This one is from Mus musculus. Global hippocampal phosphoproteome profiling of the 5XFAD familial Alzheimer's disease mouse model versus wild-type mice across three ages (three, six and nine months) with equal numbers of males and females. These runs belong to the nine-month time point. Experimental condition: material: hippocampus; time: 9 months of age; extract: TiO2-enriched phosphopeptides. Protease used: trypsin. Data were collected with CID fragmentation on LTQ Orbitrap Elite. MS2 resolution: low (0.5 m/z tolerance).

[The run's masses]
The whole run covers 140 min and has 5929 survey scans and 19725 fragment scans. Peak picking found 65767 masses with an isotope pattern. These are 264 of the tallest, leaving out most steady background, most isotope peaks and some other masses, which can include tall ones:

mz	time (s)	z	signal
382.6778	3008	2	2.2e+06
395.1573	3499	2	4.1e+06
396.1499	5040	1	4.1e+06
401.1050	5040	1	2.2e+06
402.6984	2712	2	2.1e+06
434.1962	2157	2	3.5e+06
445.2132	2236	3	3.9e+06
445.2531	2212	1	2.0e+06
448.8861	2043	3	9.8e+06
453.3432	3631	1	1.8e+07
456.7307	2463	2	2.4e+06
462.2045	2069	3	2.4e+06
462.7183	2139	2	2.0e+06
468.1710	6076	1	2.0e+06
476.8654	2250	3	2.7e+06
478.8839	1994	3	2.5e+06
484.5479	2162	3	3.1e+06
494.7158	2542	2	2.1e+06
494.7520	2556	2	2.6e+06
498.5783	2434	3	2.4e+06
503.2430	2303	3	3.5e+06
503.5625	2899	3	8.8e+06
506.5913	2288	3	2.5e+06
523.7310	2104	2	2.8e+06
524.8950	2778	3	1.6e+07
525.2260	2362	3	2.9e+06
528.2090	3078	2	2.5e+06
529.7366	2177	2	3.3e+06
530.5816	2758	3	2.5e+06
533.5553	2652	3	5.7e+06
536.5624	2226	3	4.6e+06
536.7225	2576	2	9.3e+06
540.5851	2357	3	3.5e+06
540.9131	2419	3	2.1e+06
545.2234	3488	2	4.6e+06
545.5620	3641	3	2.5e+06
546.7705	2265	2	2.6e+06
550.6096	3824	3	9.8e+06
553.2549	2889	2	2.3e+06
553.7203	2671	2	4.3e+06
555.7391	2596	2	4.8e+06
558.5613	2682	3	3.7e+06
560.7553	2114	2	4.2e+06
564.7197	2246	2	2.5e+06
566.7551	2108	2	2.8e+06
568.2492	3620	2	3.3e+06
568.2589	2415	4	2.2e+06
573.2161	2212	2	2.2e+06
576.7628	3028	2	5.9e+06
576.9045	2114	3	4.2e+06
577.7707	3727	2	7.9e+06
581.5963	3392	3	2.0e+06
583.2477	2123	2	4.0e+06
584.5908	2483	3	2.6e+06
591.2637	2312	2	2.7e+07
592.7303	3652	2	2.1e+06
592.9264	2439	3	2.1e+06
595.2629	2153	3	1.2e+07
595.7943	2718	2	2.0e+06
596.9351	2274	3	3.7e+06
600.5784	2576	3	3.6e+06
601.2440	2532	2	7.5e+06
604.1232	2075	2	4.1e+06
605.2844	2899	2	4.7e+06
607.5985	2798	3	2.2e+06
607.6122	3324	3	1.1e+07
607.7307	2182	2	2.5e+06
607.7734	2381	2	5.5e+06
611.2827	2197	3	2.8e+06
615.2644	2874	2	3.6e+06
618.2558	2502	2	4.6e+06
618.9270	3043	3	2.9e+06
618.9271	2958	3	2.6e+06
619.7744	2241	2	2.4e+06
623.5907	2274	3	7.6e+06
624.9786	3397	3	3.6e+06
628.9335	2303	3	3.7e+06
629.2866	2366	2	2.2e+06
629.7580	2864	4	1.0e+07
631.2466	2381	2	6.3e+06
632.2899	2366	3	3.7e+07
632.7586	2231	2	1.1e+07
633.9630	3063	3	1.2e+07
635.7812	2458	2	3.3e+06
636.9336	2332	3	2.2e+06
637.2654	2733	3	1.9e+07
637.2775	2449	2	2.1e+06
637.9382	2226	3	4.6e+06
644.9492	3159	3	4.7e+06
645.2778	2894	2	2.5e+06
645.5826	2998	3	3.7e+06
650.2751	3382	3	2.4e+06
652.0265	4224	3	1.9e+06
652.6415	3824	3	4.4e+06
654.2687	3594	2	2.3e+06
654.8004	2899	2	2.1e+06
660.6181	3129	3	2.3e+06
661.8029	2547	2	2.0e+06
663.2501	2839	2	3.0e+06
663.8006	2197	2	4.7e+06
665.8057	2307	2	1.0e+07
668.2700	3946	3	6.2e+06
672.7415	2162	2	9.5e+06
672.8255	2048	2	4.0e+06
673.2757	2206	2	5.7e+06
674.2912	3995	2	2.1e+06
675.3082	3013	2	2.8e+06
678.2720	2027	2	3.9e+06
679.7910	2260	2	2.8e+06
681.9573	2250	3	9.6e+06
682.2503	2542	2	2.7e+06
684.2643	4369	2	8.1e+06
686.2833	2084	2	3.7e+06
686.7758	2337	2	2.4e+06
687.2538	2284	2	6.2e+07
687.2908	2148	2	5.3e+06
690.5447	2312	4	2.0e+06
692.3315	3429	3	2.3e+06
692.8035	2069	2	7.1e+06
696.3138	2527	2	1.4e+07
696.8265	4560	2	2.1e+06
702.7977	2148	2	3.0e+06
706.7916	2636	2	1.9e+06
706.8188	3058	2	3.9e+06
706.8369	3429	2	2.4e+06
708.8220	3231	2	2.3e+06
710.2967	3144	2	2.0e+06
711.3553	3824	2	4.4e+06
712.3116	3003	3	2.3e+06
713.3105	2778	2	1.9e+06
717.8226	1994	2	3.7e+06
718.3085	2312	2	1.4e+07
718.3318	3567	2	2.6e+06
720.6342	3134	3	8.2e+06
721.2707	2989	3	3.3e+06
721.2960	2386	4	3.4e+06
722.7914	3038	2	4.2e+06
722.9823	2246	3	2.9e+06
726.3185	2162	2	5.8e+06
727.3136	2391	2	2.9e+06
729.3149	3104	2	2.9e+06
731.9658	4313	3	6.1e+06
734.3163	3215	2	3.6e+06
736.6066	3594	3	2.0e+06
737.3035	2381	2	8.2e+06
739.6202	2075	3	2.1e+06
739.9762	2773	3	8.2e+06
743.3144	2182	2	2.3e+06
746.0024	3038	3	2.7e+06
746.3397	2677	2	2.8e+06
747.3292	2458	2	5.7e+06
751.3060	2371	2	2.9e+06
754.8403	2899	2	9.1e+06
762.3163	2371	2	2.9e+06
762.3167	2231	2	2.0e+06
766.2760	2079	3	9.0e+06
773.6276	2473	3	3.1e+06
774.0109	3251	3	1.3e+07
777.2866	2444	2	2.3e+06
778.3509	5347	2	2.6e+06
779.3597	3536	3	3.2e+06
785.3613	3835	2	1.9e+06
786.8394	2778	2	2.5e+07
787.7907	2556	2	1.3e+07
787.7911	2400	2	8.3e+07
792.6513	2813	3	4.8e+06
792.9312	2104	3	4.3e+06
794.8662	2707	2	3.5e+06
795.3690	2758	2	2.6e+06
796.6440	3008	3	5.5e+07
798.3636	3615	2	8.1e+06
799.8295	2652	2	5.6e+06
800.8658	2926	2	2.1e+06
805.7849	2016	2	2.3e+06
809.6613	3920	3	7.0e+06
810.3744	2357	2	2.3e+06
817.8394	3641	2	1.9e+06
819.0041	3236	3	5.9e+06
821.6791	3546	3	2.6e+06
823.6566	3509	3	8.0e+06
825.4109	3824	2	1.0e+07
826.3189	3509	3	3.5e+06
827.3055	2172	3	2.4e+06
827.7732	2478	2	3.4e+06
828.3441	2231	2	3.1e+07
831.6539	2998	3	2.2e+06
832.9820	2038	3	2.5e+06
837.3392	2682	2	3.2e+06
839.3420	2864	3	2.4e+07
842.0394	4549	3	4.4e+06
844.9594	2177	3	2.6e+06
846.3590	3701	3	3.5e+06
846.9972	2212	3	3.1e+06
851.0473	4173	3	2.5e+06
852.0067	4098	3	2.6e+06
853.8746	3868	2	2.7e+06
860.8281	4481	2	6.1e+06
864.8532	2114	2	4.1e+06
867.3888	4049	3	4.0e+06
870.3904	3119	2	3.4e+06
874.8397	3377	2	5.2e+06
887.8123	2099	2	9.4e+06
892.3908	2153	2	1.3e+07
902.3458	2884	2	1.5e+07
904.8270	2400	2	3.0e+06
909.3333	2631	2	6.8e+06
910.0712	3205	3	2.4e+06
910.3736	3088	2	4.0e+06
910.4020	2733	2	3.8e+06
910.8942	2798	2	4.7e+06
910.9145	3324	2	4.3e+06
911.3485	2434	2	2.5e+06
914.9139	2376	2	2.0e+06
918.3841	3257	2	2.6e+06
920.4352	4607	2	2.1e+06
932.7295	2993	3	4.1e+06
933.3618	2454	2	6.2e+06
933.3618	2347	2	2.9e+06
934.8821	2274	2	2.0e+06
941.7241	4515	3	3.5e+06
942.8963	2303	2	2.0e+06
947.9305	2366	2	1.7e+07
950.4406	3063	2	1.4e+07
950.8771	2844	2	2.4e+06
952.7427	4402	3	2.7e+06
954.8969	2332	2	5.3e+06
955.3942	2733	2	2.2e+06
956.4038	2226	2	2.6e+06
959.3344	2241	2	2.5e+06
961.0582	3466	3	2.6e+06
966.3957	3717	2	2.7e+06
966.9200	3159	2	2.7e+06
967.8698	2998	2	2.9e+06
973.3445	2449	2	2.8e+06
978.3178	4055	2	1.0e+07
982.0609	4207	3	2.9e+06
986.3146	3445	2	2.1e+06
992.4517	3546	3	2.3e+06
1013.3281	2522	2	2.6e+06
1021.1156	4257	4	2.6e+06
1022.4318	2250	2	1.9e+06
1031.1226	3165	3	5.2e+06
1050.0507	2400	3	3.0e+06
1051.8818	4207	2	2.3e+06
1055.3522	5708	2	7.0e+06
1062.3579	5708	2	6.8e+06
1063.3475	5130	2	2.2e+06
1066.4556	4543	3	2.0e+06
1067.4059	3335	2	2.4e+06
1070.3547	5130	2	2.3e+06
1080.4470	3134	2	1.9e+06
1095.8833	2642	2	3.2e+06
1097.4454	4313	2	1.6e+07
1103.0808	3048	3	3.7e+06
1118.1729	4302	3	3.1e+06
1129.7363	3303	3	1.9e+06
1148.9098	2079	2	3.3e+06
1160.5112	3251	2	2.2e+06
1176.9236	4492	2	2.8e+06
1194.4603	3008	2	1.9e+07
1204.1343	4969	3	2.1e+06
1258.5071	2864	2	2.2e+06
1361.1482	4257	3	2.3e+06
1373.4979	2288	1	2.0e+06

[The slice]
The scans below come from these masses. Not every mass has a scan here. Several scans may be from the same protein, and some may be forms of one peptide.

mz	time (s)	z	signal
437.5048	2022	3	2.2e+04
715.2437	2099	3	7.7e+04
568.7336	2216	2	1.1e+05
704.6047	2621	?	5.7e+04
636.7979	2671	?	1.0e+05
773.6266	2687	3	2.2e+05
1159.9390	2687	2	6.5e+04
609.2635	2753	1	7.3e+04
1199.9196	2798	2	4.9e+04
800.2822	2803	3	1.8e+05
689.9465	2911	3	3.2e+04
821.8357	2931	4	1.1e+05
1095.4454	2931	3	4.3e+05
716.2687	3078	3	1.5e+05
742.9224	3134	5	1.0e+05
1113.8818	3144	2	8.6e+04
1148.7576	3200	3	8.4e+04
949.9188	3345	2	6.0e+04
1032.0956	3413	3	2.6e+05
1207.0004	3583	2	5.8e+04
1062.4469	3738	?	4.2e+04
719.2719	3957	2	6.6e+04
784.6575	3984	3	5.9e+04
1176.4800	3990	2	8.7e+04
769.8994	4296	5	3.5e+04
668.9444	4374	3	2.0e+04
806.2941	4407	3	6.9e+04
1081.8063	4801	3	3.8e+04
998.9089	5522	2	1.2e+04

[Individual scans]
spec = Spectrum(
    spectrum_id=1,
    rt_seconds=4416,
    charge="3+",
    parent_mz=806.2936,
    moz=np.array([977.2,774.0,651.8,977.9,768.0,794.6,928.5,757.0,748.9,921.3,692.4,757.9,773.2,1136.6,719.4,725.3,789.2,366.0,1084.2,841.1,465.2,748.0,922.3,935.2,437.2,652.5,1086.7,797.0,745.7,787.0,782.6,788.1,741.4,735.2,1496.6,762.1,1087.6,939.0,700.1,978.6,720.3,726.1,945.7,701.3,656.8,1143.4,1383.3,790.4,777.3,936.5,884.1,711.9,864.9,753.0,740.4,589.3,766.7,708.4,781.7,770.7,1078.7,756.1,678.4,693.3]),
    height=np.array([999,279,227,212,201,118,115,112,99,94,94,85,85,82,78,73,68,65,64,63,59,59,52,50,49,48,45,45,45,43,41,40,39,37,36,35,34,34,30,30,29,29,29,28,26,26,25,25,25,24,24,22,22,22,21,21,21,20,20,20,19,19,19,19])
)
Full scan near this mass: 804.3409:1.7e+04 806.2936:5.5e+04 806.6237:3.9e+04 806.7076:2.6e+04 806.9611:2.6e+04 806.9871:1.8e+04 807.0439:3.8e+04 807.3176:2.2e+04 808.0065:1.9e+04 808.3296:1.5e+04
Sequences that fit:
1. EAS[Phospho]PESEDEEEALPC[Carbamidomethyl]TDWEN (prob. 0.45)
2. EASPES[Phospho]EDEEEALPC[Carbamidomethyl]TDWEN (prob. 0.10)
Source protein: Junction-mediating and -regulatory protein (Jmy, Q9QXM1), if the peptide is right
Ions assigned (first sequence): [(465.2, "b4+"), (656.8, "b11++"), (692.4, "b12++"), (748.9, "b13++"), (774.0, "parent-H3PO4+++"), (921.3, "y7+"), (922.3, "y7+ isotope"), (936.5, "b17-H3PO4++"), (977.2, "y16++ or b17-NH3++"), (1383.3, "b12+"), (1496.6, "b13+")]

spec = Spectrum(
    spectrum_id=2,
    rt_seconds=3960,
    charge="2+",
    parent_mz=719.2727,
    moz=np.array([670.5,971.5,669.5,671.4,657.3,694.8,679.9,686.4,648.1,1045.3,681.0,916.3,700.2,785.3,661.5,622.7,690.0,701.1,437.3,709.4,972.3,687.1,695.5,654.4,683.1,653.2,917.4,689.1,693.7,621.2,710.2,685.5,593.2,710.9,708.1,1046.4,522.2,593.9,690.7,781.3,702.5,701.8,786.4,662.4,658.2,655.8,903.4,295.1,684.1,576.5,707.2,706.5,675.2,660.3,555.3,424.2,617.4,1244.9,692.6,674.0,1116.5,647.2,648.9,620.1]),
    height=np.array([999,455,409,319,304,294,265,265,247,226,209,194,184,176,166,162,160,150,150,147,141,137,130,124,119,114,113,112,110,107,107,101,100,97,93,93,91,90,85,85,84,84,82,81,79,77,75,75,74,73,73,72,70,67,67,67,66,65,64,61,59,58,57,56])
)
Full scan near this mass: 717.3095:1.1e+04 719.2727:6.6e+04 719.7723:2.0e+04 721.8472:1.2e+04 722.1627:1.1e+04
Sequences that fit:
1. GPS[Phospho]AEMQGYMMR (prob. 0.99)
Source protein: Ras/Rap GTPase-activating protein SynGAP (Syngap1, F6SEU4)
Ions assigned: [(295.1, "b4-H3PO4+"), (424.2, "b5-H3PO4+"), (437.3, "y3+"), (522.2, "b5+"), (555.3, "b6-H3PO4+"), (593.2, "y10-H3PO4++"), (653.2, "b6+"), (657.3, "y5+"), (658.2, "y5+ isotope"), (670.5, "parent-H3PO4++"), (690.7, "y11++"), (781.3, "b7+"), (785.3, "y6+"), (786.4, "y6+ isotope"), (903.4, "b9-H3PO4+"), (916.3, "y7+"), (917.4, "y7+ isotope"), (1045.3, "y8+"), (1046.4, "y8+ isotope"), (1116.5, "y9+")]

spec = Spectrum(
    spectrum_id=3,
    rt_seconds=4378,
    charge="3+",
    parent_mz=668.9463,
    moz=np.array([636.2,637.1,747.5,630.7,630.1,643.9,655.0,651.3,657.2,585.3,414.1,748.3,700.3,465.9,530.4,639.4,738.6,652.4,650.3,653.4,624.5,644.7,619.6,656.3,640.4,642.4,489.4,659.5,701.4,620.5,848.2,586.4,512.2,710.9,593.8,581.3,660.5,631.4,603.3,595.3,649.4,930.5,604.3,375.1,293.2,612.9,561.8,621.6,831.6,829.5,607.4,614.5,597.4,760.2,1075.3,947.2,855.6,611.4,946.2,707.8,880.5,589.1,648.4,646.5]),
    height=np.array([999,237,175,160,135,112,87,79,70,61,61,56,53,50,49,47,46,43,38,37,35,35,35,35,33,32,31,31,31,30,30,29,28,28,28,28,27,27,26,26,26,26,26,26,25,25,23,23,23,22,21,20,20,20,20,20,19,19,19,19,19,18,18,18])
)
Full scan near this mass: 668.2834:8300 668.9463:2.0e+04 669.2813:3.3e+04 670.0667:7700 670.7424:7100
Sequences that fit:
1. S[Phospho]SGSLS[Phospho]PGLETEDPLEAR (prob. 0.45)
2. SS[Phospho]GSLS[Phospho]PGLETEDPLEAR (prob. 0.35)
3. SSGS[Phospho]LS[Phospho]PGLETEDPLEAR (prob. 0.15)
Source protein: 182 kDa tankyrase-1-binding protein (Tnks1bp1, P58871)
Ions assigned (first sequence): [(375.1, "y3+"), (414.1, "b5-H3PO4+"), (489.4, "b10-H3PO4++"), (512.2, "b5+"), (530.4, "y9++"), (581.3, "b6-H3PO4+"), (585.3, "y5+"), (586.4, "y5+ isotope"), (636.2, "parent-H3PO4+++"), (655.0, "y12-H2O++"), (700.3, "y6+"), (701.4, "y6+ isotope"), (747.5, "y13++"), (829.5, "y7+"), (930.5, "y8+"), (1075.3, "b10+")]

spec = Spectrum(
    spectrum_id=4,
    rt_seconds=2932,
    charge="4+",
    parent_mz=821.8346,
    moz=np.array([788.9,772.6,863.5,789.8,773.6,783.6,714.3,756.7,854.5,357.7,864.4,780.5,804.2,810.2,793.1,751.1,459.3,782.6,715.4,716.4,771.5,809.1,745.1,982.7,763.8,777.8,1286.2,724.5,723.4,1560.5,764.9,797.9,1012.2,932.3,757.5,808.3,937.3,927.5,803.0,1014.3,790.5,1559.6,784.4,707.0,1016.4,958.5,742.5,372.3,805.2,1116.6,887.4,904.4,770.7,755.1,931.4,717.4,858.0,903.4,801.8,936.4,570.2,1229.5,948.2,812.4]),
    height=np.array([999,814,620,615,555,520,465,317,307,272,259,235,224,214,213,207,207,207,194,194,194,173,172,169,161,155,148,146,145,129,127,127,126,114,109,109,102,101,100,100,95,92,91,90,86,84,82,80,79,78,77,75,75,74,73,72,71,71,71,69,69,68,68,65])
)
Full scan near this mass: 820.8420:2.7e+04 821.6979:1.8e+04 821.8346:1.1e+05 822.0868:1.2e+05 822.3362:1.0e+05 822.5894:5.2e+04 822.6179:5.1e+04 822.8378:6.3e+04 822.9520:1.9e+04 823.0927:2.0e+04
Sequences that fit:
1. ELVGDTGSQEGDNEQPSGS[Phospho]ETEEDPSASPQK (prob. 0.45)
2. ELVGDTGSQEGDNEQPSGSET[Phospho]EEDPSASPQK (prob. 0.25)
3. ELVGDTGSQEGDNEQPS[Phospho]GSETEEDPSASPQK (prob. 0.20)
Source protein: Small integral membrane protein 13 (Smim13, E9Q942)
Ions assigned (first sequence): [(357.7, "y7++"), (372.3, "y3+"), (459.3, "y4+"), (714.3, "y7+"), (715.4, "y7+ isotope"), (771.5, "y14++ or b15-H2O++"), (780.5, "b15++"), (812.4, "y8-NH3+"), (854.5, "y16-H2O++"), (863.5, "y16++"), (887.4, "b9+"), (927.5, "y17++"), (958.5, "y9+"), (1016.4, "b10+"), (1286.2, "b24++"), (1559.6, "b15+"), (1560.5, "b30-H2O++")]

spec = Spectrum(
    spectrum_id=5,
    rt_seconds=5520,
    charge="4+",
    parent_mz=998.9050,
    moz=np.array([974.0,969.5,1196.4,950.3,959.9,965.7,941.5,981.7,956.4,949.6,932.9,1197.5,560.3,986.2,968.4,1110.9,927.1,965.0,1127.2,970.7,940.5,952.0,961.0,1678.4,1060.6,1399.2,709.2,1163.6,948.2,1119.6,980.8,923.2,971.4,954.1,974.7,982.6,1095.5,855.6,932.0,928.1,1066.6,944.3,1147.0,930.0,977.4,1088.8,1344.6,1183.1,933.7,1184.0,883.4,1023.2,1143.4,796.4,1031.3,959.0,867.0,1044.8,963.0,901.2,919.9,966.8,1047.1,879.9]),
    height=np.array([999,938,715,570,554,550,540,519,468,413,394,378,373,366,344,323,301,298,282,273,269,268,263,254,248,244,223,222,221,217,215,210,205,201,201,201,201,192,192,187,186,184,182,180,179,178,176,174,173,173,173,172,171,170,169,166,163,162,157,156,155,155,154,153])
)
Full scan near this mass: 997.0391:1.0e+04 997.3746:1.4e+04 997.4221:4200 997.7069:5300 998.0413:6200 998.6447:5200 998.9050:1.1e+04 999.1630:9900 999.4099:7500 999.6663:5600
Sequences that fit:
1. LPQSGS[Phospho]QSSMIPS[Phospho]PPEDDEEEDNDEPLLSGFGDVSK (prob. 0.15)
2. LPQSGSQSS[Phospho]MIPS[Phospho]PPEDDEEEDNDEPLLSGFGDVSK (prob. 0.15)
3. LPQS[Phospho]GSQSSMIPS[Phospho]PPEDDEEEDNDEPLLSGFGDVSK (prob. 0.15)
4. LPQSGSQS[Phospho]SMIPS[Phospho]PPEDDEEEDNDEPLLSGFGDVSK (prob. 0.15)
Source protein: Rab GTPase-activating protein 1 (Rabgap1, A2AWA9), if the peptide is right
Ions assigned (first sequence): [(560.3, "y11++"), (709.2, "y7+"), (796.4, "y8+"), (974.7, "parent-H3PO4++++"), (1023.2, "b19-H3PO4++"), (1119.6, "y11+"), (1196.4, "b11+"), (1197.5, "b11+ isotope"), (1399.2, "y25++")]

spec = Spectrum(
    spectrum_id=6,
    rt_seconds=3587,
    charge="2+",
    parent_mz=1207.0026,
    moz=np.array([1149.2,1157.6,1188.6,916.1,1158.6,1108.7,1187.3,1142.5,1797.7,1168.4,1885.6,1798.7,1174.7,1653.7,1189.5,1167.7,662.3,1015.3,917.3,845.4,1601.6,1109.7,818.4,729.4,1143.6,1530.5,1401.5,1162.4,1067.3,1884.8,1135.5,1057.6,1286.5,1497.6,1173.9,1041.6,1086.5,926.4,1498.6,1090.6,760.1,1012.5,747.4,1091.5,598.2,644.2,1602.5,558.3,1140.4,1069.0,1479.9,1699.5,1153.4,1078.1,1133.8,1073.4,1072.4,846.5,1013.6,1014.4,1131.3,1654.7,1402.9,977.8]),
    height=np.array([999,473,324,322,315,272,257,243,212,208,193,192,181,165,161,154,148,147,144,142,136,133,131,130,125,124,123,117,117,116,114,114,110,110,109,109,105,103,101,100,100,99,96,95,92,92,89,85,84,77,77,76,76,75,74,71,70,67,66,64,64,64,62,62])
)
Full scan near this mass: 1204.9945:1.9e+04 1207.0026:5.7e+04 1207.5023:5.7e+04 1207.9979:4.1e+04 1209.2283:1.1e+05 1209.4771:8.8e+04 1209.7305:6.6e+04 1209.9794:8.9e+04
Sequences that fit:
1. EEQAASPVAEDVGDVGVSS[Phospho]DDEK (prob. 0.50)
2. EEQAASPVAEDVGDVGVS[Phospho]SDDEK (prob. 0.50)
Source protein: Phosphatidate phosphatase LPIN2 (Lpin2, Q99PI5)
Ions assigned (first sequence): [(598.2, "b6-H2O+"), (644.2, "y12++"), (662.3, "y6-H3PO4+"), (760.1, "y6+"), (818.4, "y8-H3PO4+"), (916.1, "y8+"), (1012.5, "b10+"), (1013.6, "b10+ isotope"), (1015.3, "y9+"), (1069.0, "y21-H2O++"), (1078.1, "y21++"), (1142.5, "y22++"), (1157.6, "parent-H3PO4++"), (1187.3, "y11+"), (1188.6, "y12-H3PO4+"), (1189.5, "y12-H3PO4+ isotope"), (1286.5, "y12+"), (1401.5, "y13+"), (1497.6, "b15+"), (1498.6, "b15+ isotope"), (1530.5, "y14+"), (1601.6, "y15+"), (1602.5, "y15+ isotope"), (1653.7, "b17+"), (1654.7, "b17+ isotope"), (1699.5, "y17-H3PO4+"), (1797.7, "y17+"), (1798.7, "y17+ isotope"), (1884.8, "y18+")]

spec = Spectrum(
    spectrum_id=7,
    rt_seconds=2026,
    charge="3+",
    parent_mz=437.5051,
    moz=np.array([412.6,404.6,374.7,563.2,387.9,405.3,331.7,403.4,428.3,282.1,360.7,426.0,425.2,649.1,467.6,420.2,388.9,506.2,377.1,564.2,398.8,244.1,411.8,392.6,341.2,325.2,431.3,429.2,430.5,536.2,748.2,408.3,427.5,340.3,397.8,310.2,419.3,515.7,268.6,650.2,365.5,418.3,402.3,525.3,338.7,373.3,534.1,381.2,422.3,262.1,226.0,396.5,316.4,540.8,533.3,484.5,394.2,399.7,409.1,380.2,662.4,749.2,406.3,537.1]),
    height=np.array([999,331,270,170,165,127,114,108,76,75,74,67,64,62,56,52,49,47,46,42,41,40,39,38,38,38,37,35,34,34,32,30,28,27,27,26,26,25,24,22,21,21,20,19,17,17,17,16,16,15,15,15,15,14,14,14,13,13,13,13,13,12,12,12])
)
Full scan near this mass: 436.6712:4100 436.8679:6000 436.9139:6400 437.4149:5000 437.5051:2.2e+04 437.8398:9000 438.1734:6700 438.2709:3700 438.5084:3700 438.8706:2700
Sequences that fit:
1. S[Phospho]HSAGEVGEDSR (prob. 0.50)
2. SHS[Phospho]AGEVGEDSR (prob. 0.45)
Source protein: E3 ubiquitin-protein ligase HECW2 (Hecw2, Q6I6G8)
Ions assigned (first sequence): [(244.1, "y2-H2O+"), (331.7, "y6++"), (374.7, "b7++"), (377.1, "y3+"), (403.4, "b8++"), (404.6, "parent-H3PO4+++"), (467.6, "b9++"), (506.2, "y4+"), (563.2, "y5+"), (564.2, "y5+ isotope"), (649.1, "b6+"), (748.2, "b7+"), (749.2, "b7+ isotope")]

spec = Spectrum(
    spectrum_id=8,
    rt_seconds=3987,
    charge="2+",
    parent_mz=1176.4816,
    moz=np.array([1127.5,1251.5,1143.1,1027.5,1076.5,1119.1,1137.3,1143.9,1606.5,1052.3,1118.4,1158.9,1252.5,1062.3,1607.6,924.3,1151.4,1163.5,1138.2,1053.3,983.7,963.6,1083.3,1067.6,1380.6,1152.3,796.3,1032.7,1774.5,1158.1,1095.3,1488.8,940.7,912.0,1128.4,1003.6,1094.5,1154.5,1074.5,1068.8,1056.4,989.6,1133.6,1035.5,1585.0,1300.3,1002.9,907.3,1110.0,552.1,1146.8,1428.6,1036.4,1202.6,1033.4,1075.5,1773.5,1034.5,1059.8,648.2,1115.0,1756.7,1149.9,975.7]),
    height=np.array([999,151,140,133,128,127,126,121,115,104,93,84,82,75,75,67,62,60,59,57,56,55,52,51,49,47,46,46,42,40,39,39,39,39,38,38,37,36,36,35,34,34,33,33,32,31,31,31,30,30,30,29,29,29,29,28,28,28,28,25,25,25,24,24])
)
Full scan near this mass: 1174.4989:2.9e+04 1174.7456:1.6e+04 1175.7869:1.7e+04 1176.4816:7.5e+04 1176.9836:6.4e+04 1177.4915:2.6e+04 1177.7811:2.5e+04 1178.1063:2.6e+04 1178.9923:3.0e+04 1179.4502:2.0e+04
Sequences that fit:
1. SLSSGFS[Phospho]PEEAQQQDEEFEK (prob. 0.98)
Source protein: 182 kDa tankyrase-1-binding protein (Tnks1bp1, P58871)
Ions assigned: [(552.1, "y4+"), (648.2, "b7-H3PO4+"), (796.3, "y6+"), (907.3, "y7-NH3+"), (924.3, "y7+"), (1027.5, "y18-H3PO4++"), (1052.3, "y8+"), (1053.3, "y8+ isotope"), (1074.5, "b11-H3PO4+"), (1075.5, "b11-H3PO4+ isotope"), (1076.5, "y18++"), (1083.3, "b10-H2O+"), (1127.5, "parent-H3PO4++"), (1163.5, "y9-NH3+"), (1251.5, "y10+"), (1252.5, "y10+ isotope"), (1300.3, "b12+"), (1380.6, "y11+"), (1428.6, "b13+"), (1606.5, "y13+"), (1607.6, "y13+ isotope"), (1756.7, "y14-NH3+"), (1773.5, "y14+")]

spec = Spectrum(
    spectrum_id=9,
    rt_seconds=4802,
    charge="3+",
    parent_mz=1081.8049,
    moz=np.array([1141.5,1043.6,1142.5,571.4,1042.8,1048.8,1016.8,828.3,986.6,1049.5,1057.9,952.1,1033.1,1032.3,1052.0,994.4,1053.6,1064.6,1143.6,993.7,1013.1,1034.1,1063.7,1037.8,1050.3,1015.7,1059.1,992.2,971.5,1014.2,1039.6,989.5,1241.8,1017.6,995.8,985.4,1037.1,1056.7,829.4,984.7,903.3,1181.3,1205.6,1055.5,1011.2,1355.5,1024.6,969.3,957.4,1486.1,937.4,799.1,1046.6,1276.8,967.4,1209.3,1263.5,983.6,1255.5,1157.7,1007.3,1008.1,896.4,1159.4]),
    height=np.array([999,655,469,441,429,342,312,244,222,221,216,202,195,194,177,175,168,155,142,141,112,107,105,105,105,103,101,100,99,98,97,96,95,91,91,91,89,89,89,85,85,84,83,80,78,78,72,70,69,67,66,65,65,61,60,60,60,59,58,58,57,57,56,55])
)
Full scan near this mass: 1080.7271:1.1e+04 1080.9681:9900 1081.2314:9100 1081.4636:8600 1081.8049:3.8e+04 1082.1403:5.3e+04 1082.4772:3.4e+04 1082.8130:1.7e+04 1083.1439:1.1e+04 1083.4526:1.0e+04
Sequences that fit:
1. ATT[Phospho]PQLTDVS[Phospho]EDLDQQSLPSEPEEALNR (prob. 0.40)
2. ATT[Phospho]PQLTDVSEDLDQQS[Phospho]LPSEPEEALNR (prob. 0.15)
3. AT[Phospho]TPQLTDVS[Phospho]EDLDQQSLPSEPEEALNR (prob. 0.10)
4. ATT[Phospho]PQLT[Phospho]DVSEDLDQQSLPSEPEEALNR (prob. 0.05)
Source protein: Reticulophagy regulator 2 (Retreg2, Q6NS82), if the peptide is right
Ions assigned (first sequence): [(571.4, "y10++"), (828.3, "y7+"), (829.4, "y7+ isotope"), (952.1, "b16++"), (957.4, "y8+"), (986.6, "b17-H2O++"), (995.8, "b17++"), (1007.3, "b9+"), (1042.8, "b18-H2O++"), (1048.8, "parent-H3PO4+++"), (1141.5, "y10+"), (1142.5, "y10+ isotope"), (1205.6, "b11-H3PO4+"), (1276.8, "y22++"), (1486.1, "b27-H3PO4++")]

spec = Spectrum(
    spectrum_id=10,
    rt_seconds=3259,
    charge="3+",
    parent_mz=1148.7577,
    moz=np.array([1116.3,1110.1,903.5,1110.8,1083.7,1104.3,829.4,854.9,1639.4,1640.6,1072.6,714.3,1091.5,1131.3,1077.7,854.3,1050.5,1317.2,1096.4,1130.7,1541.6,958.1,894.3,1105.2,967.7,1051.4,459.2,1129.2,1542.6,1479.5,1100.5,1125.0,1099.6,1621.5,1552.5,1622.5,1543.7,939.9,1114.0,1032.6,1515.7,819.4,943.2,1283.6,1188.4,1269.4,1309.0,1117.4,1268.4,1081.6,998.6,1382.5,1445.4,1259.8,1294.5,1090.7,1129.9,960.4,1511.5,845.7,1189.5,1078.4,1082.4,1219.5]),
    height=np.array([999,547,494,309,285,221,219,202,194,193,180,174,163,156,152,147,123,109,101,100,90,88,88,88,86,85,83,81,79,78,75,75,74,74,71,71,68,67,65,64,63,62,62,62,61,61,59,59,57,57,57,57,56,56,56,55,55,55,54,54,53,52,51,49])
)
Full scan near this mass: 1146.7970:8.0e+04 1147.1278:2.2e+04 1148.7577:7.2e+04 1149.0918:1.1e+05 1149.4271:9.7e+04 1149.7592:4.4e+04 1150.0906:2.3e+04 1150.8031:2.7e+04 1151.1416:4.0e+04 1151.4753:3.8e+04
Sequences that fit:
1. ELVGDTGS[Phospho]QEGDNEQPS[Phospho]GS[Phospho]ETEEDPSASPQK (prob. 0.35)
2. ELVGDT[Phospho]GSQEGDNEQPS[Phospho]GS[Phospho]ETEEDPSASPQK (prob. 0.25)
3. ELVGDTGS[Phospho]QEGDNEQPSGS[Phospho]ET[Phospho]EEDPSASPQK (prob. 0.10)
4. ELVGDTGS[Phospho]QEGDNEQPS[Phospho]GSET[Phospho]EEDPSASPQK (prob. 0.10)
Source protein: Small integral membrane protein 13 (Smim13, E9Q942), if the peptide is right
Ions assigned (first sequence): [(459.2, "y4+"), (714.3, "y7+"), (829.4, "y8+"), (845.7, "y15-H2O++"), (854.3, "y16-H3PO4++"), (854.9, "y15++"), (894.3, "y16-H2O++"), (903.5, "y16++ or b17-H3PO4++"), (943.2, "b17-H2O++"), (967.7, "y17++"), (1078.4, "b10-H2O+"), (1096.4, "b10+"), (1116.3, "parent-H3PO4+++"), (1129.2, "b20++"), (1130.7, "b21-H3PO4++"), (1188.4, "y11+"), (1189.5, "y11+ isotope"), (1268.4, "b12+"), (1294.5, "y23-H2O++"), (1317.2, "b24-H3PO4++"), (1382.5, "b13+"), (1511.5, "b14+"), (1541.6, "y14+"), (1542.6, "y14+ isotope"), (1621.5, "b15-H2O+"), (1639.4, "b15+"), (1640.6, "b15+ isotope")]

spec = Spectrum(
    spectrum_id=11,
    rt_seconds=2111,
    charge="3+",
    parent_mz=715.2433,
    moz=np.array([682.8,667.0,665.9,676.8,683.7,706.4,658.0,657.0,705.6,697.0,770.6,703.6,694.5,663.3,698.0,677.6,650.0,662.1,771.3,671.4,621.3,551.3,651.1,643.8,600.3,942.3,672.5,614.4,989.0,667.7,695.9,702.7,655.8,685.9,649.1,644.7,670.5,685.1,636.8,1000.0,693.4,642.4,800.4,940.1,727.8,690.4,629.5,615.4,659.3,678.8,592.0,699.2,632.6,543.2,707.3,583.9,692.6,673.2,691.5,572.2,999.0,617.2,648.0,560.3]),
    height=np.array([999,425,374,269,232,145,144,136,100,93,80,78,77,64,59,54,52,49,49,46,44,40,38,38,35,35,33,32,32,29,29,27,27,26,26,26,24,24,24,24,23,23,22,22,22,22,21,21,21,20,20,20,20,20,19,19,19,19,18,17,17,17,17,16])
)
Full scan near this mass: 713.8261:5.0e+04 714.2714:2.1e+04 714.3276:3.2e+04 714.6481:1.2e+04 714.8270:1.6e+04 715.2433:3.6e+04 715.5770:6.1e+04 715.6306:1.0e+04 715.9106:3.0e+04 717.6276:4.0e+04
Sequences that fit:
1. RC[Carbamidomethyl]DVQEDS[Phospho]EGS[Phospho]ETDDNK (prob. 0.95)
Source protein: Tyrosine-protein kinase BAZ1B (Baz1b, Q9Z277)
Ions assigned: [(551.3, "b9-H3PO4++"), (659.3, "b5+"), (663.3, "b11-H3PO4++"), (682.8, "parent-H3PO4+++"), (727.8, "b12-H3PO4++")]

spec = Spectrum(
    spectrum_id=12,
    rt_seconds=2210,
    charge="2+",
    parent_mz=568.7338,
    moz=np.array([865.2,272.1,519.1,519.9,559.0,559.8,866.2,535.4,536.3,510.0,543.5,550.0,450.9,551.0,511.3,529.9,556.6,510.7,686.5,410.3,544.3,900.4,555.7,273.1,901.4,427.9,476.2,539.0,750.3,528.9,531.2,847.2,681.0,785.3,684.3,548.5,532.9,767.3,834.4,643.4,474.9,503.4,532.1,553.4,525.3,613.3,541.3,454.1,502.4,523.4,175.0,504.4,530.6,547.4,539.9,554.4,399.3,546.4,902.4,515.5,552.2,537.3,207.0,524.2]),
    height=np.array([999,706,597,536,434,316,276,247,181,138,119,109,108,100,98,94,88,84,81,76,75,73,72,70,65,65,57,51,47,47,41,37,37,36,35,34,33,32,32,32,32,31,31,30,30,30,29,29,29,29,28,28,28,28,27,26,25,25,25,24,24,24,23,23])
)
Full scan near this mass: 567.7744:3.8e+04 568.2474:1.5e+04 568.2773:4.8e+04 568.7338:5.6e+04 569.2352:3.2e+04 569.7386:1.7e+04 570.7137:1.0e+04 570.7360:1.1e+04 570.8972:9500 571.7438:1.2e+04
Sequences that fit:
1. SPS[Phospho]PTAEDPR (prob. 0.90)
2. S[Phospho]PSPTAEDPR (prob. 0.05)
Source protein: Metastasis-associated protein MTA3 (Mta3, Q924K8)
Ions assigned (first sequence): [(175.0, "y1+"), (272.1, "y2+"), (550.0, "b5+"), (750.3, "b7+"), (785.3, "y7+"), (847.2, "b8-H2O+"), (865.2, "b8+"), (866.2, "b8+ isotope")]

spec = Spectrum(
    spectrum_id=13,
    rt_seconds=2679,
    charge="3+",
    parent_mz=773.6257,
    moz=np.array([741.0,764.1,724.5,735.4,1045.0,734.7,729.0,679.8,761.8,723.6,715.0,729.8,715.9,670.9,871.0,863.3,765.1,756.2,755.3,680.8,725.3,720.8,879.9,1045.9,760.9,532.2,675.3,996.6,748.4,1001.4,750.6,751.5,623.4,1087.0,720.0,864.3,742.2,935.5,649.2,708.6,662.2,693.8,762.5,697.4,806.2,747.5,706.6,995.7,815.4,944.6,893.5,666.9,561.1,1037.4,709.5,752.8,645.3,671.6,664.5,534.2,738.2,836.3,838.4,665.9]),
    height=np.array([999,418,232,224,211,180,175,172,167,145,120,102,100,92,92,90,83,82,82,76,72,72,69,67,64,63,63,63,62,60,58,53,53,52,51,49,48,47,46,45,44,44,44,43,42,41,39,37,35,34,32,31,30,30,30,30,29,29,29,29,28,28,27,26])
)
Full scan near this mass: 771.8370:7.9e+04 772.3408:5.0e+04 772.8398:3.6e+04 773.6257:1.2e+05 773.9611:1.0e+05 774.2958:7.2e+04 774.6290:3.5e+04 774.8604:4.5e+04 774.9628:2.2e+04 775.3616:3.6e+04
Sequences that fit:
1. DDSNEEENKDS[Phospho]LVDDEEEK (prob. 0.99)
Source protein: Thioredoxin-related transmembrane protein 4 (Tmx4, Q8C0L0)
Ions assigned: [(534.2, "y4+"), (561.1, "b5+"), (623.4, "b11-H3PO4++"), (649.2, "y5+"), (679.8, "b12-H3PO4++"), (729.0, "b12++"), (735.4, "y18+++"), (741.0, "parent-H3PO4+++"), (764.1, "y6+"), (765.1, "y6+ isotope"), (863.3, "y7+"), (864.3, "y7+ isotope"), (871.0, "y14-H2O++"), (1045.0, "y17++")]

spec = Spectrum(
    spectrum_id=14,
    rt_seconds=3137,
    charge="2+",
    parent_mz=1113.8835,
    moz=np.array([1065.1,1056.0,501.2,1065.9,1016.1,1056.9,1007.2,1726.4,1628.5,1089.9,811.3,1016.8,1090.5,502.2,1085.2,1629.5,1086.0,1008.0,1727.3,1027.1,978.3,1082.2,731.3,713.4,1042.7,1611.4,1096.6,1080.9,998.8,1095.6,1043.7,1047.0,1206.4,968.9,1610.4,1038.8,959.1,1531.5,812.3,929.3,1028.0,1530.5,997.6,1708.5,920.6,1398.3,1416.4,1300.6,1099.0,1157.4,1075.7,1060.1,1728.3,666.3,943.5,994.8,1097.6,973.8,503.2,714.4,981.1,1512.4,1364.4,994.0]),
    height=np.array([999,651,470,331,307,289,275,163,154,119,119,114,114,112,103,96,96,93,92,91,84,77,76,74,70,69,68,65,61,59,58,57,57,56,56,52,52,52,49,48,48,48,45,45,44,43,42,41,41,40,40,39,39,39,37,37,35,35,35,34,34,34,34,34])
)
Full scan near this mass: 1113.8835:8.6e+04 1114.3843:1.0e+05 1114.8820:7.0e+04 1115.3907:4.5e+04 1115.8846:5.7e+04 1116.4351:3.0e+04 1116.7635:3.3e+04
Sequences that fit:
1. SSPAYC[Carbamidomethyl]T[Phospho]SSS[Phospho]DIT[Phospho]EPEQK (prob. 0.10)
2. SSPAYC[Carbamidomethyl]TS[Phospho]SS[Phospho]DIT[Phospho]EPEQK (prob. 0.10)
3. SSPAYC[Carbamidomethyl]T[Phospho]S[Phospho]SS[Phospho]DITEPEQK (prob. 0.05)
4. SSPAYC[Carbamidomethyl]T[Phospho]S[Phospho]S[Phospho]SDITEPEQK (prob. 0.05)
Source protein: Ras/Rap GTPase-activating protein SynGAP (Syngap1, F6SEU4), if the peptide is right
Ions assigned (first sequence): [(501.2, "y4+"), (502.2, "y4+ isotope"), (666.3, "b6+"), (713.4, "y6-H3PO4+"), (714.4, "y6-H3PO4+ isotope"), (811.3, "y6+"), (929.3, "y15-H3PO4++"), (978.3, "y15++ or y16-H3PO4++"), (1027.1, "y16++"), (1065.1, "parent-H3PO4++"), (1090.5, "b10-H3PO4+"), (1206.4, "y9+"), (1398.3, "b12-H2O+"), (1416.4, "b12+"), (1628.5, "b14-H3PO4+"), (1629.5, "b14-H3PO4+ isotope"), (1708.5, "b14-H2O+"), (1726.4, "b14+"), (1727.3, "b14+ isotope")]

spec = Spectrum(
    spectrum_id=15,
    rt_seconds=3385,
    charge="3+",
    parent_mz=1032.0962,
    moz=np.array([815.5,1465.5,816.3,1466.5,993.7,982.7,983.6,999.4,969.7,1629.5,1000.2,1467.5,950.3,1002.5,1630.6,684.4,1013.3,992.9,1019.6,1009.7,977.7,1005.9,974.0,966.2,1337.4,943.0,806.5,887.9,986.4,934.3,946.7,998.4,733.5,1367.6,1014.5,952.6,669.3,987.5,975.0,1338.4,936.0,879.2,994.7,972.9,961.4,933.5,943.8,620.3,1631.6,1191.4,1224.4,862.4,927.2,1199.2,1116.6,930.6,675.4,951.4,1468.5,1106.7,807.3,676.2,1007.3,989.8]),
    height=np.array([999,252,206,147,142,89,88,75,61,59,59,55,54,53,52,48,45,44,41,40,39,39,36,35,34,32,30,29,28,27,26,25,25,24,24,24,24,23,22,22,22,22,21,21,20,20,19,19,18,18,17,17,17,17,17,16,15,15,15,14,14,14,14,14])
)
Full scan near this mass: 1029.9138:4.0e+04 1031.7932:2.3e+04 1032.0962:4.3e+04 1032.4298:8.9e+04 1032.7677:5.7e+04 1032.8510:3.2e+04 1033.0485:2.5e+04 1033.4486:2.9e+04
Sequences that fit:
1. TSRGS[Phospho]EPDDAQLQPPEDDDVNEDTVER (prob. 0.40)
2. TS[Phospho]RGSEPDDAQLQPPEDDDVNEDTVER (prob. 0.40)
3. T[Phospho]SRGSEPDDAQLQPPEDDDVNEDTVER (prob. 0.10)
Source protein: RELT-like protein 2 (Rell2, Q8BRJ3)
Ions assigned (first sequence): [(669.3, "b12++"), (684.4, "b13-H3PO4++"), (815.5, "y14++"), (879.2, "y15++"), (936.0, "y16++"), (952.6, "b17++"), (961.4, "y8+"), (998.4, "b10-H3PO4+"), (1337.4, "b12+"), (1338.4, "b12+ isotope"), (1367.6, "b13-H3PO4+"), (1465.5, "b13+"), (1466.5, "b13+ isotope"), (1629.5, "y14+"), (1630.6, "y14+ isotope")]

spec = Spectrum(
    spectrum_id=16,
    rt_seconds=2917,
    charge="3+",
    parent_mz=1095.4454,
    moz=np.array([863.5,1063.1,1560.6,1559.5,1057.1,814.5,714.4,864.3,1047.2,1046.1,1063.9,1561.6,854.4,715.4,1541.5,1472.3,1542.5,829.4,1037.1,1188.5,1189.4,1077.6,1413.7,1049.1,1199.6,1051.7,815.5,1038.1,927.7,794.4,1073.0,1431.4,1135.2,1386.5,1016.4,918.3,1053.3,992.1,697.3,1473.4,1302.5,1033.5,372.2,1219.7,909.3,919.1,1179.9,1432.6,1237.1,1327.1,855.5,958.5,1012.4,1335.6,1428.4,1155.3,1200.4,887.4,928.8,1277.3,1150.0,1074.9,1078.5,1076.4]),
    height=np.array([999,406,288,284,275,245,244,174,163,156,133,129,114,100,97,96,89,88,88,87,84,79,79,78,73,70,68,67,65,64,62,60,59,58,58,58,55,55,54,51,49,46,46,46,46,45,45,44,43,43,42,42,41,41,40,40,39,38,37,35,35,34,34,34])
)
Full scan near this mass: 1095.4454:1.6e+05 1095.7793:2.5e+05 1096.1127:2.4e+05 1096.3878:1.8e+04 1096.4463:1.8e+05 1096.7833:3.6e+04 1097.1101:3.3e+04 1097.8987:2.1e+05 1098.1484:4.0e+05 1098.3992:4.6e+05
Sequences that fit:
1. ELVGDTGSQEGDNEQPS[Phospho]GSETEEDPSASPQK (prob. 0.55)
2. ELVGDTGSQEGDNEQPSGS[Phospho]ETEEDPSASPQK (prob. 0.20)
3. ELVGDTGSQEGDNEQPSGSET[Phospho]EEDPSASPQK (prob. 0.10)
4. ELVGDTGSQEGDNEQPSGSETEEDPSAS[Phospho]PQK (prob. 0.05)
Source protein: Small integral membrane protein 13 (Smim13, E9Q942)
Ions assigned (first sequence): [(372.2, "y3+"), (697.3, "y7-NH3+"), (714.4, "y7+"), (715.4, "y7+ isotope"), (814.5, "y16-H3PO4++"), (829.4, "y8+"), (854.4, "y16-H2O++"), (863.5, "y16++ or b17-H3PO4++"), (887.4, "b9+"), (958.5, "y9+"), (992.1, "y18++"), (1016.4, "b10+"), (1063.1, "parent-H3PO4+++"), (1188.5, "y11+ or b12+"), (1199.6, "y22++"), (1237.1, "b24-H3PO4++"), (1302.5, "b13+"), (1335.6, "y25++"), (1431.4, "b14+"), (1432.6, "b14+ isotope"), (1472.3, "y28++"), (1541.5, "b15-H2O+"), (1542.5, "b15-H2O+ isotope"), (1559.5, "b15+"), (1560.6, "b15+ isotope")]

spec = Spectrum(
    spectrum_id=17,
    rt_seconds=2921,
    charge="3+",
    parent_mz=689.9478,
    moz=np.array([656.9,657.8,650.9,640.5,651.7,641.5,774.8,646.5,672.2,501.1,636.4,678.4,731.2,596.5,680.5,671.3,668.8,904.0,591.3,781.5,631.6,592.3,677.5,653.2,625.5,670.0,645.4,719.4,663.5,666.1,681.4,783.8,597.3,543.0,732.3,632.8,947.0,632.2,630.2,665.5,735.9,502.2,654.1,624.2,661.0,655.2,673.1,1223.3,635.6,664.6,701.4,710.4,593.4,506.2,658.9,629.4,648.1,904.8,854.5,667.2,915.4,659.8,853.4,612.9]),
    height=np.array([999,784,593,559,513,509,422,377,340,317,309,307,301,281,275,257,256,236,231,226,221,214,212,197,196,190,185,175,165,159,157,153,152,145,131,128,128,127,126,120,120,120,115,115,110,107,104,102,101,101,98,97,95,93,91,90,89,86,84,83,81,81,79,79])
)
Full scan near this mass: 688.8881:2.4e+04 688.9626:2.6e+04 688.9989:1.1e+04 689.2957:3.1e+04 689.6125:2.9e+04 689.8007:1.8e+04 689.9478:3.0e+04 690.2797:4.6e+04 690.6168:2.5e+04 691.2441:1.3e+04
Sequences that fit:
1. SSPAYC[Carbamidomethyl]TSS[Phospho]SDITEPEQK selected as M+1 (prob. 0.40)
2. SSPAYC[Carbamidomethyl]TS[Phospho]SSDITEPEQK selected as M+1 (prob. 0.20)
3. SSPAYC[Carbamidomethyl]TSSS[Phospho]DITEPEQK selected as M+1 (prob. 0.20)
4. SSPAYC[Carbamidomethyl]T[Phospho]SSSDITEPEQK selected as M+1 (prob. 0.10)
Source protein: Ras/Rap GTPase-activating protein SynGAP (Syngap1, F6SEU4)
Ions assigned (first sequence): [(501.1, "y4+"), (502.2, "y4+ isotope"), (506.2, "b5+"), (630.2, "y5+"), (650.9, "y11++"), (656.9, "parent-H3PO4+++"), (666.1, "b6+"), (667.2, "b6+ isotope"), (668.8, "b12++"), (701.4, "y12++"), (719.4, "b13++"), (731.2, "y6+"), (732.3, "y6+ isotope"), (774.8, "b14-H2O++"), (781.5, "y13++"), (947.0, "y16++"), (1223.3, "b11+")]

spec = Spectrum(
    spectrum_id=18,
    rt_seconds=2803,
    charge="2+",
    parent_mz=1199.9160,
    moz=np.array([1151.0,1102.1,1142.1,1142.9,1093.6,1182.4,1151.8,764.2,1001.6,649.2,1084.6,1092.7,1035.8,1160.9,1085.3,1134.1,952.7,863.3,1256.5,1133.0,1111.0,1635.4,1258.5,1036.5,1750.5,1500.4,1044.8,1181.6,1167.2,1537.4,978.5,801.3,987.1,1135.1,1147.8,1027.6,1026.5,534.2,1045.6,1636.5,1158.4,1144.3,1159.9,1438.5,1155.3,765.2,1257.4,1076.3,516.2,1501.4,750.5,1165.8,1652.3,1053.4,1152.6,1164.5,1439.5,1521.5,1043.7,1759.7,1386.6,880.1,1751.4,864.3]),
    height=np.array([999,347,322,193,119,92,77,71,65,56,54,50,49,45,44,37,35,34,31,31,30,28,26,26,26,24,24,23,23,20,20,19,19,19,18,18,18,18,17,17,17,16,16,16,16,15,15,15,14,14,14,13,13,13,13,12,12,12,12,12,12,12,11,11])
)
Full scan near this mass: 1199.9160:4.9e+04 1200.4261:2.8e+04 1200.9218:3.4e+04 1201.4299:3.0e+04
Relative to scan 13, this peptide measures about 79.96 Da heavier. Shared peaks include scan 13's y5+, y6+ and y7+.
Sequences that fit:
1. DDS[Phospho]NEEENKDS[Phospho]LVDDEEEK (prob. 0.99)
Source protein: Thioredoxin-related transmembrane protein 4 (Tmx4, Q8C0L0)
Ions assigned: [(649.2, "y5+"), (764.2, "y6+"), (765.2, "y6+ isotope"), (801.3, "b7-H3PO4+"), (863.3, "y7+"), (864.3, "y7+ isotope"), (1001.6, "y16++"), (1035.8, "y17-H3PO4++"), (1093.6, "y18-H3PO4++"), (1142.1, "y18++"), (1151.0, "parent-H3PO4++"), (1158.4, "b10-H3PO4+"), (1256.5, "b10+"), (1257.4, "b10+ isotope"), (1258.5, "y10+"), (1500.4, "y12+"), (1501.4, "y12+ isotope"), (1537.4, "b13-H3PO4+"), (1635.4, "b13+"), (1636.5, "b13+ isotope"), (1750.5, "b14+"), (1751.4, "b14+ isotope")]

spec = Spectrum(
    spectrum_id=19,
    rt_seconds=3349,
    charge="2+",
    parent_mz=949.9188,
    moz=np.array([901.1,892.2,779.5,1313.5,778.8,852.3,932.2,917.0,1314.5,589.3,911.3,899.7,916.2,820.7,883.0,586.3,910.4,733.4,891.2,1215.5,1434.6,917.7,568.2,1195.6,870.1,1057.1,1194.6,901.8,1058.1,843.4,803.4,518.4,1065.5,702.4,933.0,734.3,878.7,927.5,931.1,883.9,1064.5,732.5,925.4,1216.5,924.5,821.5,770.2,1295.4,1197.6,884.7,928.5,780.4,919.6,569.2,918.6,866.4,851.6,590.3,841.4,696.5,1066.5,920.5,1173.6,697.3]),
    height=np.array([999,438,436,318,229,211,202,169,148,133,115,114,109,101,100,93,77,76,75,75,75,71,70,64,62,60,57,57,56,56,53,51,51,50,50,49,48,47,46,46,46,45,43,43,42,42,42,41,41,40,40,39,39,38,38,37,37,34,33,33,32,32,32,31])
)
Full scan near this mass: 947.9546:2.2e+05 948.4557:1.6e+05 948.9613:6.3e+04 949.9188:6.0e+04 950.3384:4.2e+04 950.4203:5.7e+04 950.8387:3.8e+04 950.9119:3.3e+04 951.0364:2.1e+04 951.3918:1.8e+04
Sequences that fit:
1. WGQTLPTTSS[Phospho]TDEGNPK (prob. 0.40)
2. WGQTLPTTSST[Phospho]DEGNPK (prob. 0.30)
3. WGQTLPTTS[Phospho]STDEGNPK (prob. 0.10)
Source protein: Spectrin beta chain (Sptbn4, Q8VIE5)
Ions assigned (first sequence): [(568.2, "b5-H2O+"), (586.3, "b5+"), (779.5, "y15-H3PO4++"), (901.1, "parent-H3PO4++"), (916.2, "y9-H3PO4+"), (927.5, "y8+"), (1215.5, "y12-H3PO4+"), (1295.4, "y12-H2O+"), (1313.5, "y12+"), (1314.5, "y12+ isotope")]

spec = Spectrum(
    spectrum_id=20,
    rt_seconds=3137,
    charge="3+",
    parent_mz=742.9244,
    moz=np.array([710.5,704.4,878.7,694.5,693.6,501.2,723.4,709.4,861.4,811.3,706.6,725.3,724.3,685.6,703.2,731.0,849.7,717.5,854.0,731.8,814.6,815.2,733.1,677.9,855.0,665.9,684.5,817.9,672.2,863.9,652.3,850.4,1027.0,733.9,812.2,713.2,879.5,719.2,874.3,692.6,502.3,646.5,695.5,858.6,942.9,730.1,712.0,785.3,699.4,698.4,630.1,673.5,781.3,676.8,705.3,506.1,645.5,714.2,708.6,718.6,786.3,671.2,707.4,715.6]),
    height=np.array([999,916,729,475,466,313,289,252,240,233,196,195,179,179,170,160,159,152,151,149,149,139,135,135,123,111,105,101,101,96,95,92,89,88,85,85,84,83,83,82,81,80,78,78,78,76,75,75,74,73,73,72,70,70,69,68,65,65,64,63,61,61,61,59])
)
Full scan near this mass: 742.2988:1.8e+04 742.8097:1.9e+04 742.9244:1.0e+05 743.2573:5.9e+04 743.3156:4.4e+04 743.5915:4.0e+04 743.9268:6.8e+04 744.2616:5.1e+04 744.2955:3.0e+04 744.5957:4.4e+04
Sequences that fit:
1. SSPAYC[Carbamidomethyl]TS[Phospho]S[Phospho]SDIT[Phospho]EPEQK (prob. 0.15)
2. SSPAYC[Carbamidomethyl]TSS[Phospho]S[Phospho]DIT[Phospho]EPEQK (prob. 0.15)
3. SSPAYC[Carbamidomethyl]TS[Phospho]SS[Phospho]DIT[Phospho]EPEQK (prob. 0.15)
4. SSPAYC[Carbamidomethyl]T[Phospho]S[Phospho]SSDIT[Phospho]EPEQK (prob. 0.10)
Source protein: Ras/Rap GTPase-activating protein SynGAP (Syngap1, F6SEU4), if the peptide is right
Ions assigned (first sequence): [(501.2, "y4+"), (506.1, "b5+"), (652.3, "b11++"), (710.5, "parent-H3PO4+++"), (731.0, "y11++"), (781.3, "y12++"), (811.3, "y6+"), (812.2, "y6+ isotope"), (861.4, "y13++"), (942.9, "y14++"), (1027.0, "y16++")]

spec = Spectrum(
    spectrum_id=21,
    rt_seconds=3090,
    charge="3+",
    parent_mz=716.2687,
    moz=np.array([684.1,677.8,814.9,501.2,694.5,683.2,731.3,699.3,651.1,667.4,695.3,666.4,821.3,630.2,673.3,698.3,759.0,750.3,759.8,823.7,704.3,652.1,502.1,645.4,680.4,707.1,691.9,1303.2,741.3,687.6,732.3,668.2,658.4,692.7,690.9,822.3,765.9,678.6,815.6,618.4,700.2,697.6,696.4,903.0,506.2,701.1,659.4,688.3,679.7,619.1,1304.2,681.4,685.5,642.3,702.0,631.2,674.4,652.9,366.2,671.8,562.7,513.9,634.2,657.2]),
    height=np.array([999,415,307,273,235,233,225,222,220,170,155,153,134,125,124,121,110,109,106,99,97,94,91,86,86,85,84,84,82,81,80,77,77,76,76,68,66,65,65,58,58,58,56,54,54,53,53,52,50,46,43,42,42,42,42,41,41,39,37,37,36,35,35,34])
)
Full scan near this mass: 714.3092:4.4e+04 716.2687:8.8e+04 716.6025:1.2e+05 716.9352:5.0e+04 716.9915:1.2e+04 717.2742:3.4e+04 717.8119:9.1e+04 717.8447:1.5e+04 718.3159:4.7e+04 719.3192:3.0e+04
Sequences that fit:
1. SSPAYC[Carbamidomethyl]TS[Phospho]S[Phospho]SDITEPEQK (prob. 0.40)
2. SSPAYC[Carbamidomethyl]TS[Phospho]SS[Phospho]DITEPEQK (prob. 0.25)
3. SSPAYC[Carbamidomethyl]T[Phospho]S[Phospho]SSDITEPEQK (prob. 0.10)
4. SSPAYC[Carbamidomethyl]TSS[Phospho]S[Phospho]DITEPEQK (prob. 0.10)
Source protein: Ras/Rap GTPase-activating protein SynGAP (Syngap1, F6SEU4), if the peptide is right
Ions assigned (first sequence): [(366.2, "y6++"), (501.2, "y4+"), (506.2, "b5+"), (630.2, "y5+"), (631.2, "y5+ isotope"), (666.4, "b6+"), (690.9, "y11++"), (731.3, "y6+"), (732.3, "y6+ isotope"), (741.3, "y12++"), (759.0, "b13++"), (814.9, "b14-H2O++"), (821.3, "y13++"), (823.7, "b14++ or b15-H3PO4++"), (903.0, "y14++"), (1303.2, "b11+"), (1304.2, "b11+ isotope")]

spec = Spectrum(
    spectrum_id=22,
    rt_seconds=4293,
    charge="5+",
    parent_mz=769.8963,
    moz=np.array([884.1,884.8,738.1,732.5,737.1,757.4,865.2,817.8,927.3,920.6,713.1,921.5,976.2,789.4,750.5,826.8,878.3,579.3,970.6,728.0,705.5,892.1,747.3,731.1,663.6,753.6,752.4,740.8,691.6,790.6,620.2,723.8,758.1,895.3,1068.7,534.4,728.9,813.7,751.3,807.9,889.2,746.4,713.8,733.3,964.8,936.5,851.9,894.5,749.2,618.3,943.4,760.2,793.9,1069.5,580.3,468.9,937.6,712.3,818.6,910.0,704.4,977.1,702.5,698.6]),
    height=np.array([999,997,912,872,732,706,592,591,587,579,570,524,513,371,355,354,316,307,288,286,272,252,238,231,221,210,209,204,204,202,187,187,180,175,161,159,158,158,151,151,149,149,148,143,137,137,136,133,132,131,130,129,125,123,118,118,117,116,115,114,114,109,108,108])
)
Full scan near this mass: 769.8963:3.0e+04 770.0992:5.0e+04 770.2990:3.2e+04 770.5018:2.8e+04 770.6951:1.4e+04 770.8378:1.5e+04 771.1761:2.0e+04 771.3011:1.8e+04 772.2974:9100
Sequences that fit: no reliable match

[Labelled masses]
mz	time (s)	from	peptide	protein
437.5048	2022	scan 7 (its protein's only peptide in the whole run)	S[Phospho]HSAGEVGEDSR (site uncertain)	Hecw2 (rests on one peptide)
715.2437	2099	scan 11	RC[Carbamidomethyl]DVQEDS[Phospho]EGS[Phospho]ETDDNK	Baz1b
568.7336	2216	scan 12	SPS[Phospho]PTAEDPR (site uncertain)	Mta3
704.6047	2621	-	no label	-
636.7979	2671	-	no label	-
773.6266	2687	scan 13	DDSNEEENKDS[Phospho]LVDDEEEK	Tmx4
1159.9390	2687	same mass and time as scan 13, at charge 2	DDSNEEENKDS[Phospho]LVDDEEEK	Tmx4
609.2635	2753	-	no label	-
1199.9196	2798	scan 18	DDS[Phospho]NEEENKDS[Phospho]LVDDEEEK	Tmx4
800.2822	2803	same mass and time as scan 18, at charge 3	DDS[Phospho]NEEENKDS[Phospho]LVDDEEEK	Tmx4
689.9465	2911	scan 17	SSPAYC[Carbamidomethyl]TSS[Phospho]SDITEPEQK selected as M+1 (site uncertain)	Syngap1
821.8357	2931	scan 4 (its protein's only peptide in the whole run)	ELVGDTGSQEGDNEQPSGS[Phospho]ETEEDPSASPQK (site uncertain)	Smim13 (rests on one peptide)
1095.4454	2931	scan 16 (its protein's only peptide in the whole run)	ELVGDTGSQEGDNEQPS[Phospho]GSETEEDPSASPQK (site uncertain)	Smim13 (rests on one peptide)
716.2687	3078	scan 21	SSPAYC[Carbamidomethyl]TS[Phospho]S[Phospho]SDITEPEQK (only a guess)	Syngap1, if the peptide is right
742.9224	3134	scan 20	SSPAYC[Carbamidomethyl]TS[Phospho]S[Phospho]SDIT[Phospho]EPEQK (only a guess)	Syngap1, if the peptide is right
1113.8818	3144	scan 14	SSPAYC[Carbamidomethyl]T[Phospho]SSS[Phospho]DIT[Phospho]EPEQK (only a guess)	Syngap1, if the peptide is right
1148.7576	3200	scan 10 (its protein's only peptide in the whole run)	ELVGDTGS[Phospho]QEGDNEQPS[Phospho]GS[Phospho]ETEEDPSASPQK (only a guess)	Smim13, if the peptide is right (rests on one peptide)
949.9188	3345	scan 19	WGQTLPTTSS[Phospho]TDEGNPK (site uncertain)	Sptbn4
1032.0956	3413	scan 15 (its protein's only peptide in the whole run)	TSRGS[Phospho]EPDDAQLQPPEDDDVNEDTVER (site uncertain)	Rell2 (rests on one peptide)
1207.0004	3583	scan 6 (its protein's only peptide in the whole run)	EEQAASPVAEDVGDVGVSS[Phospho]DDEK (site uncertain)	Lpin2 (rests on one peptide)
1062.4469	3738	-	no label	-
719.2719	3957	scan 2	GPS[Phospho]AEMQGYMMR	Syngap1
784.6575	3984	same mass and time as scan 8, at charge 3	SLSSGFS[Phospho]PEEAQQQDEEFEK	Tnks1bp1
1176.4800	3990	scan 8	SLSSGFS[Phospho]PEEAQQQDEEFEK	Tnks1bp1
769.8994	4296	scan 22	no label	-
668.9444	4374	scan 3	S[Phospho]SGSLS[Phospho]PGLETEDPLEAR (site uncertain)	Tnks1bp1
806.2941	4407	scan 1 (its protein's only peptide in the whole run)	EAS[Phospho]PESEDEEEALPC[Carbamidomethyl]TDWEN (only a guess)	Jmy, if the peptide is right (rests on one peptide)
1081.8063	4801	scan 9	ATT[Phospho]PQLTDVS[Phospho]EDLDQQSLPSEPEEALNR (only a guess)	Retreg2, if the peptide is right
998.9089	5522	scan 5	LPQSGS[Phospho]QSSMIPS[Phospho]PPEDDEEEDNDEPLLSGFGDVSK (only a guess)	Rabgap1, if the peptide is right

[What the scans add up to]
- Scans 2 and 17: 2 peptides of Ras/Rap GTPase-activating protein SynGAP (Syngap1, F6SEU4). These scans cover residues 750-761 and 816-833 of its 1340 residues. Scans 14, 20 and 21 may belong here too.
- Scans 3 and 8: 2 peptides of 182 kDa tankyrase-1-binding protein (Tnks1bp1, P58871). These scans cover residues 974-993 and 1370-1387 of its 1720 residues.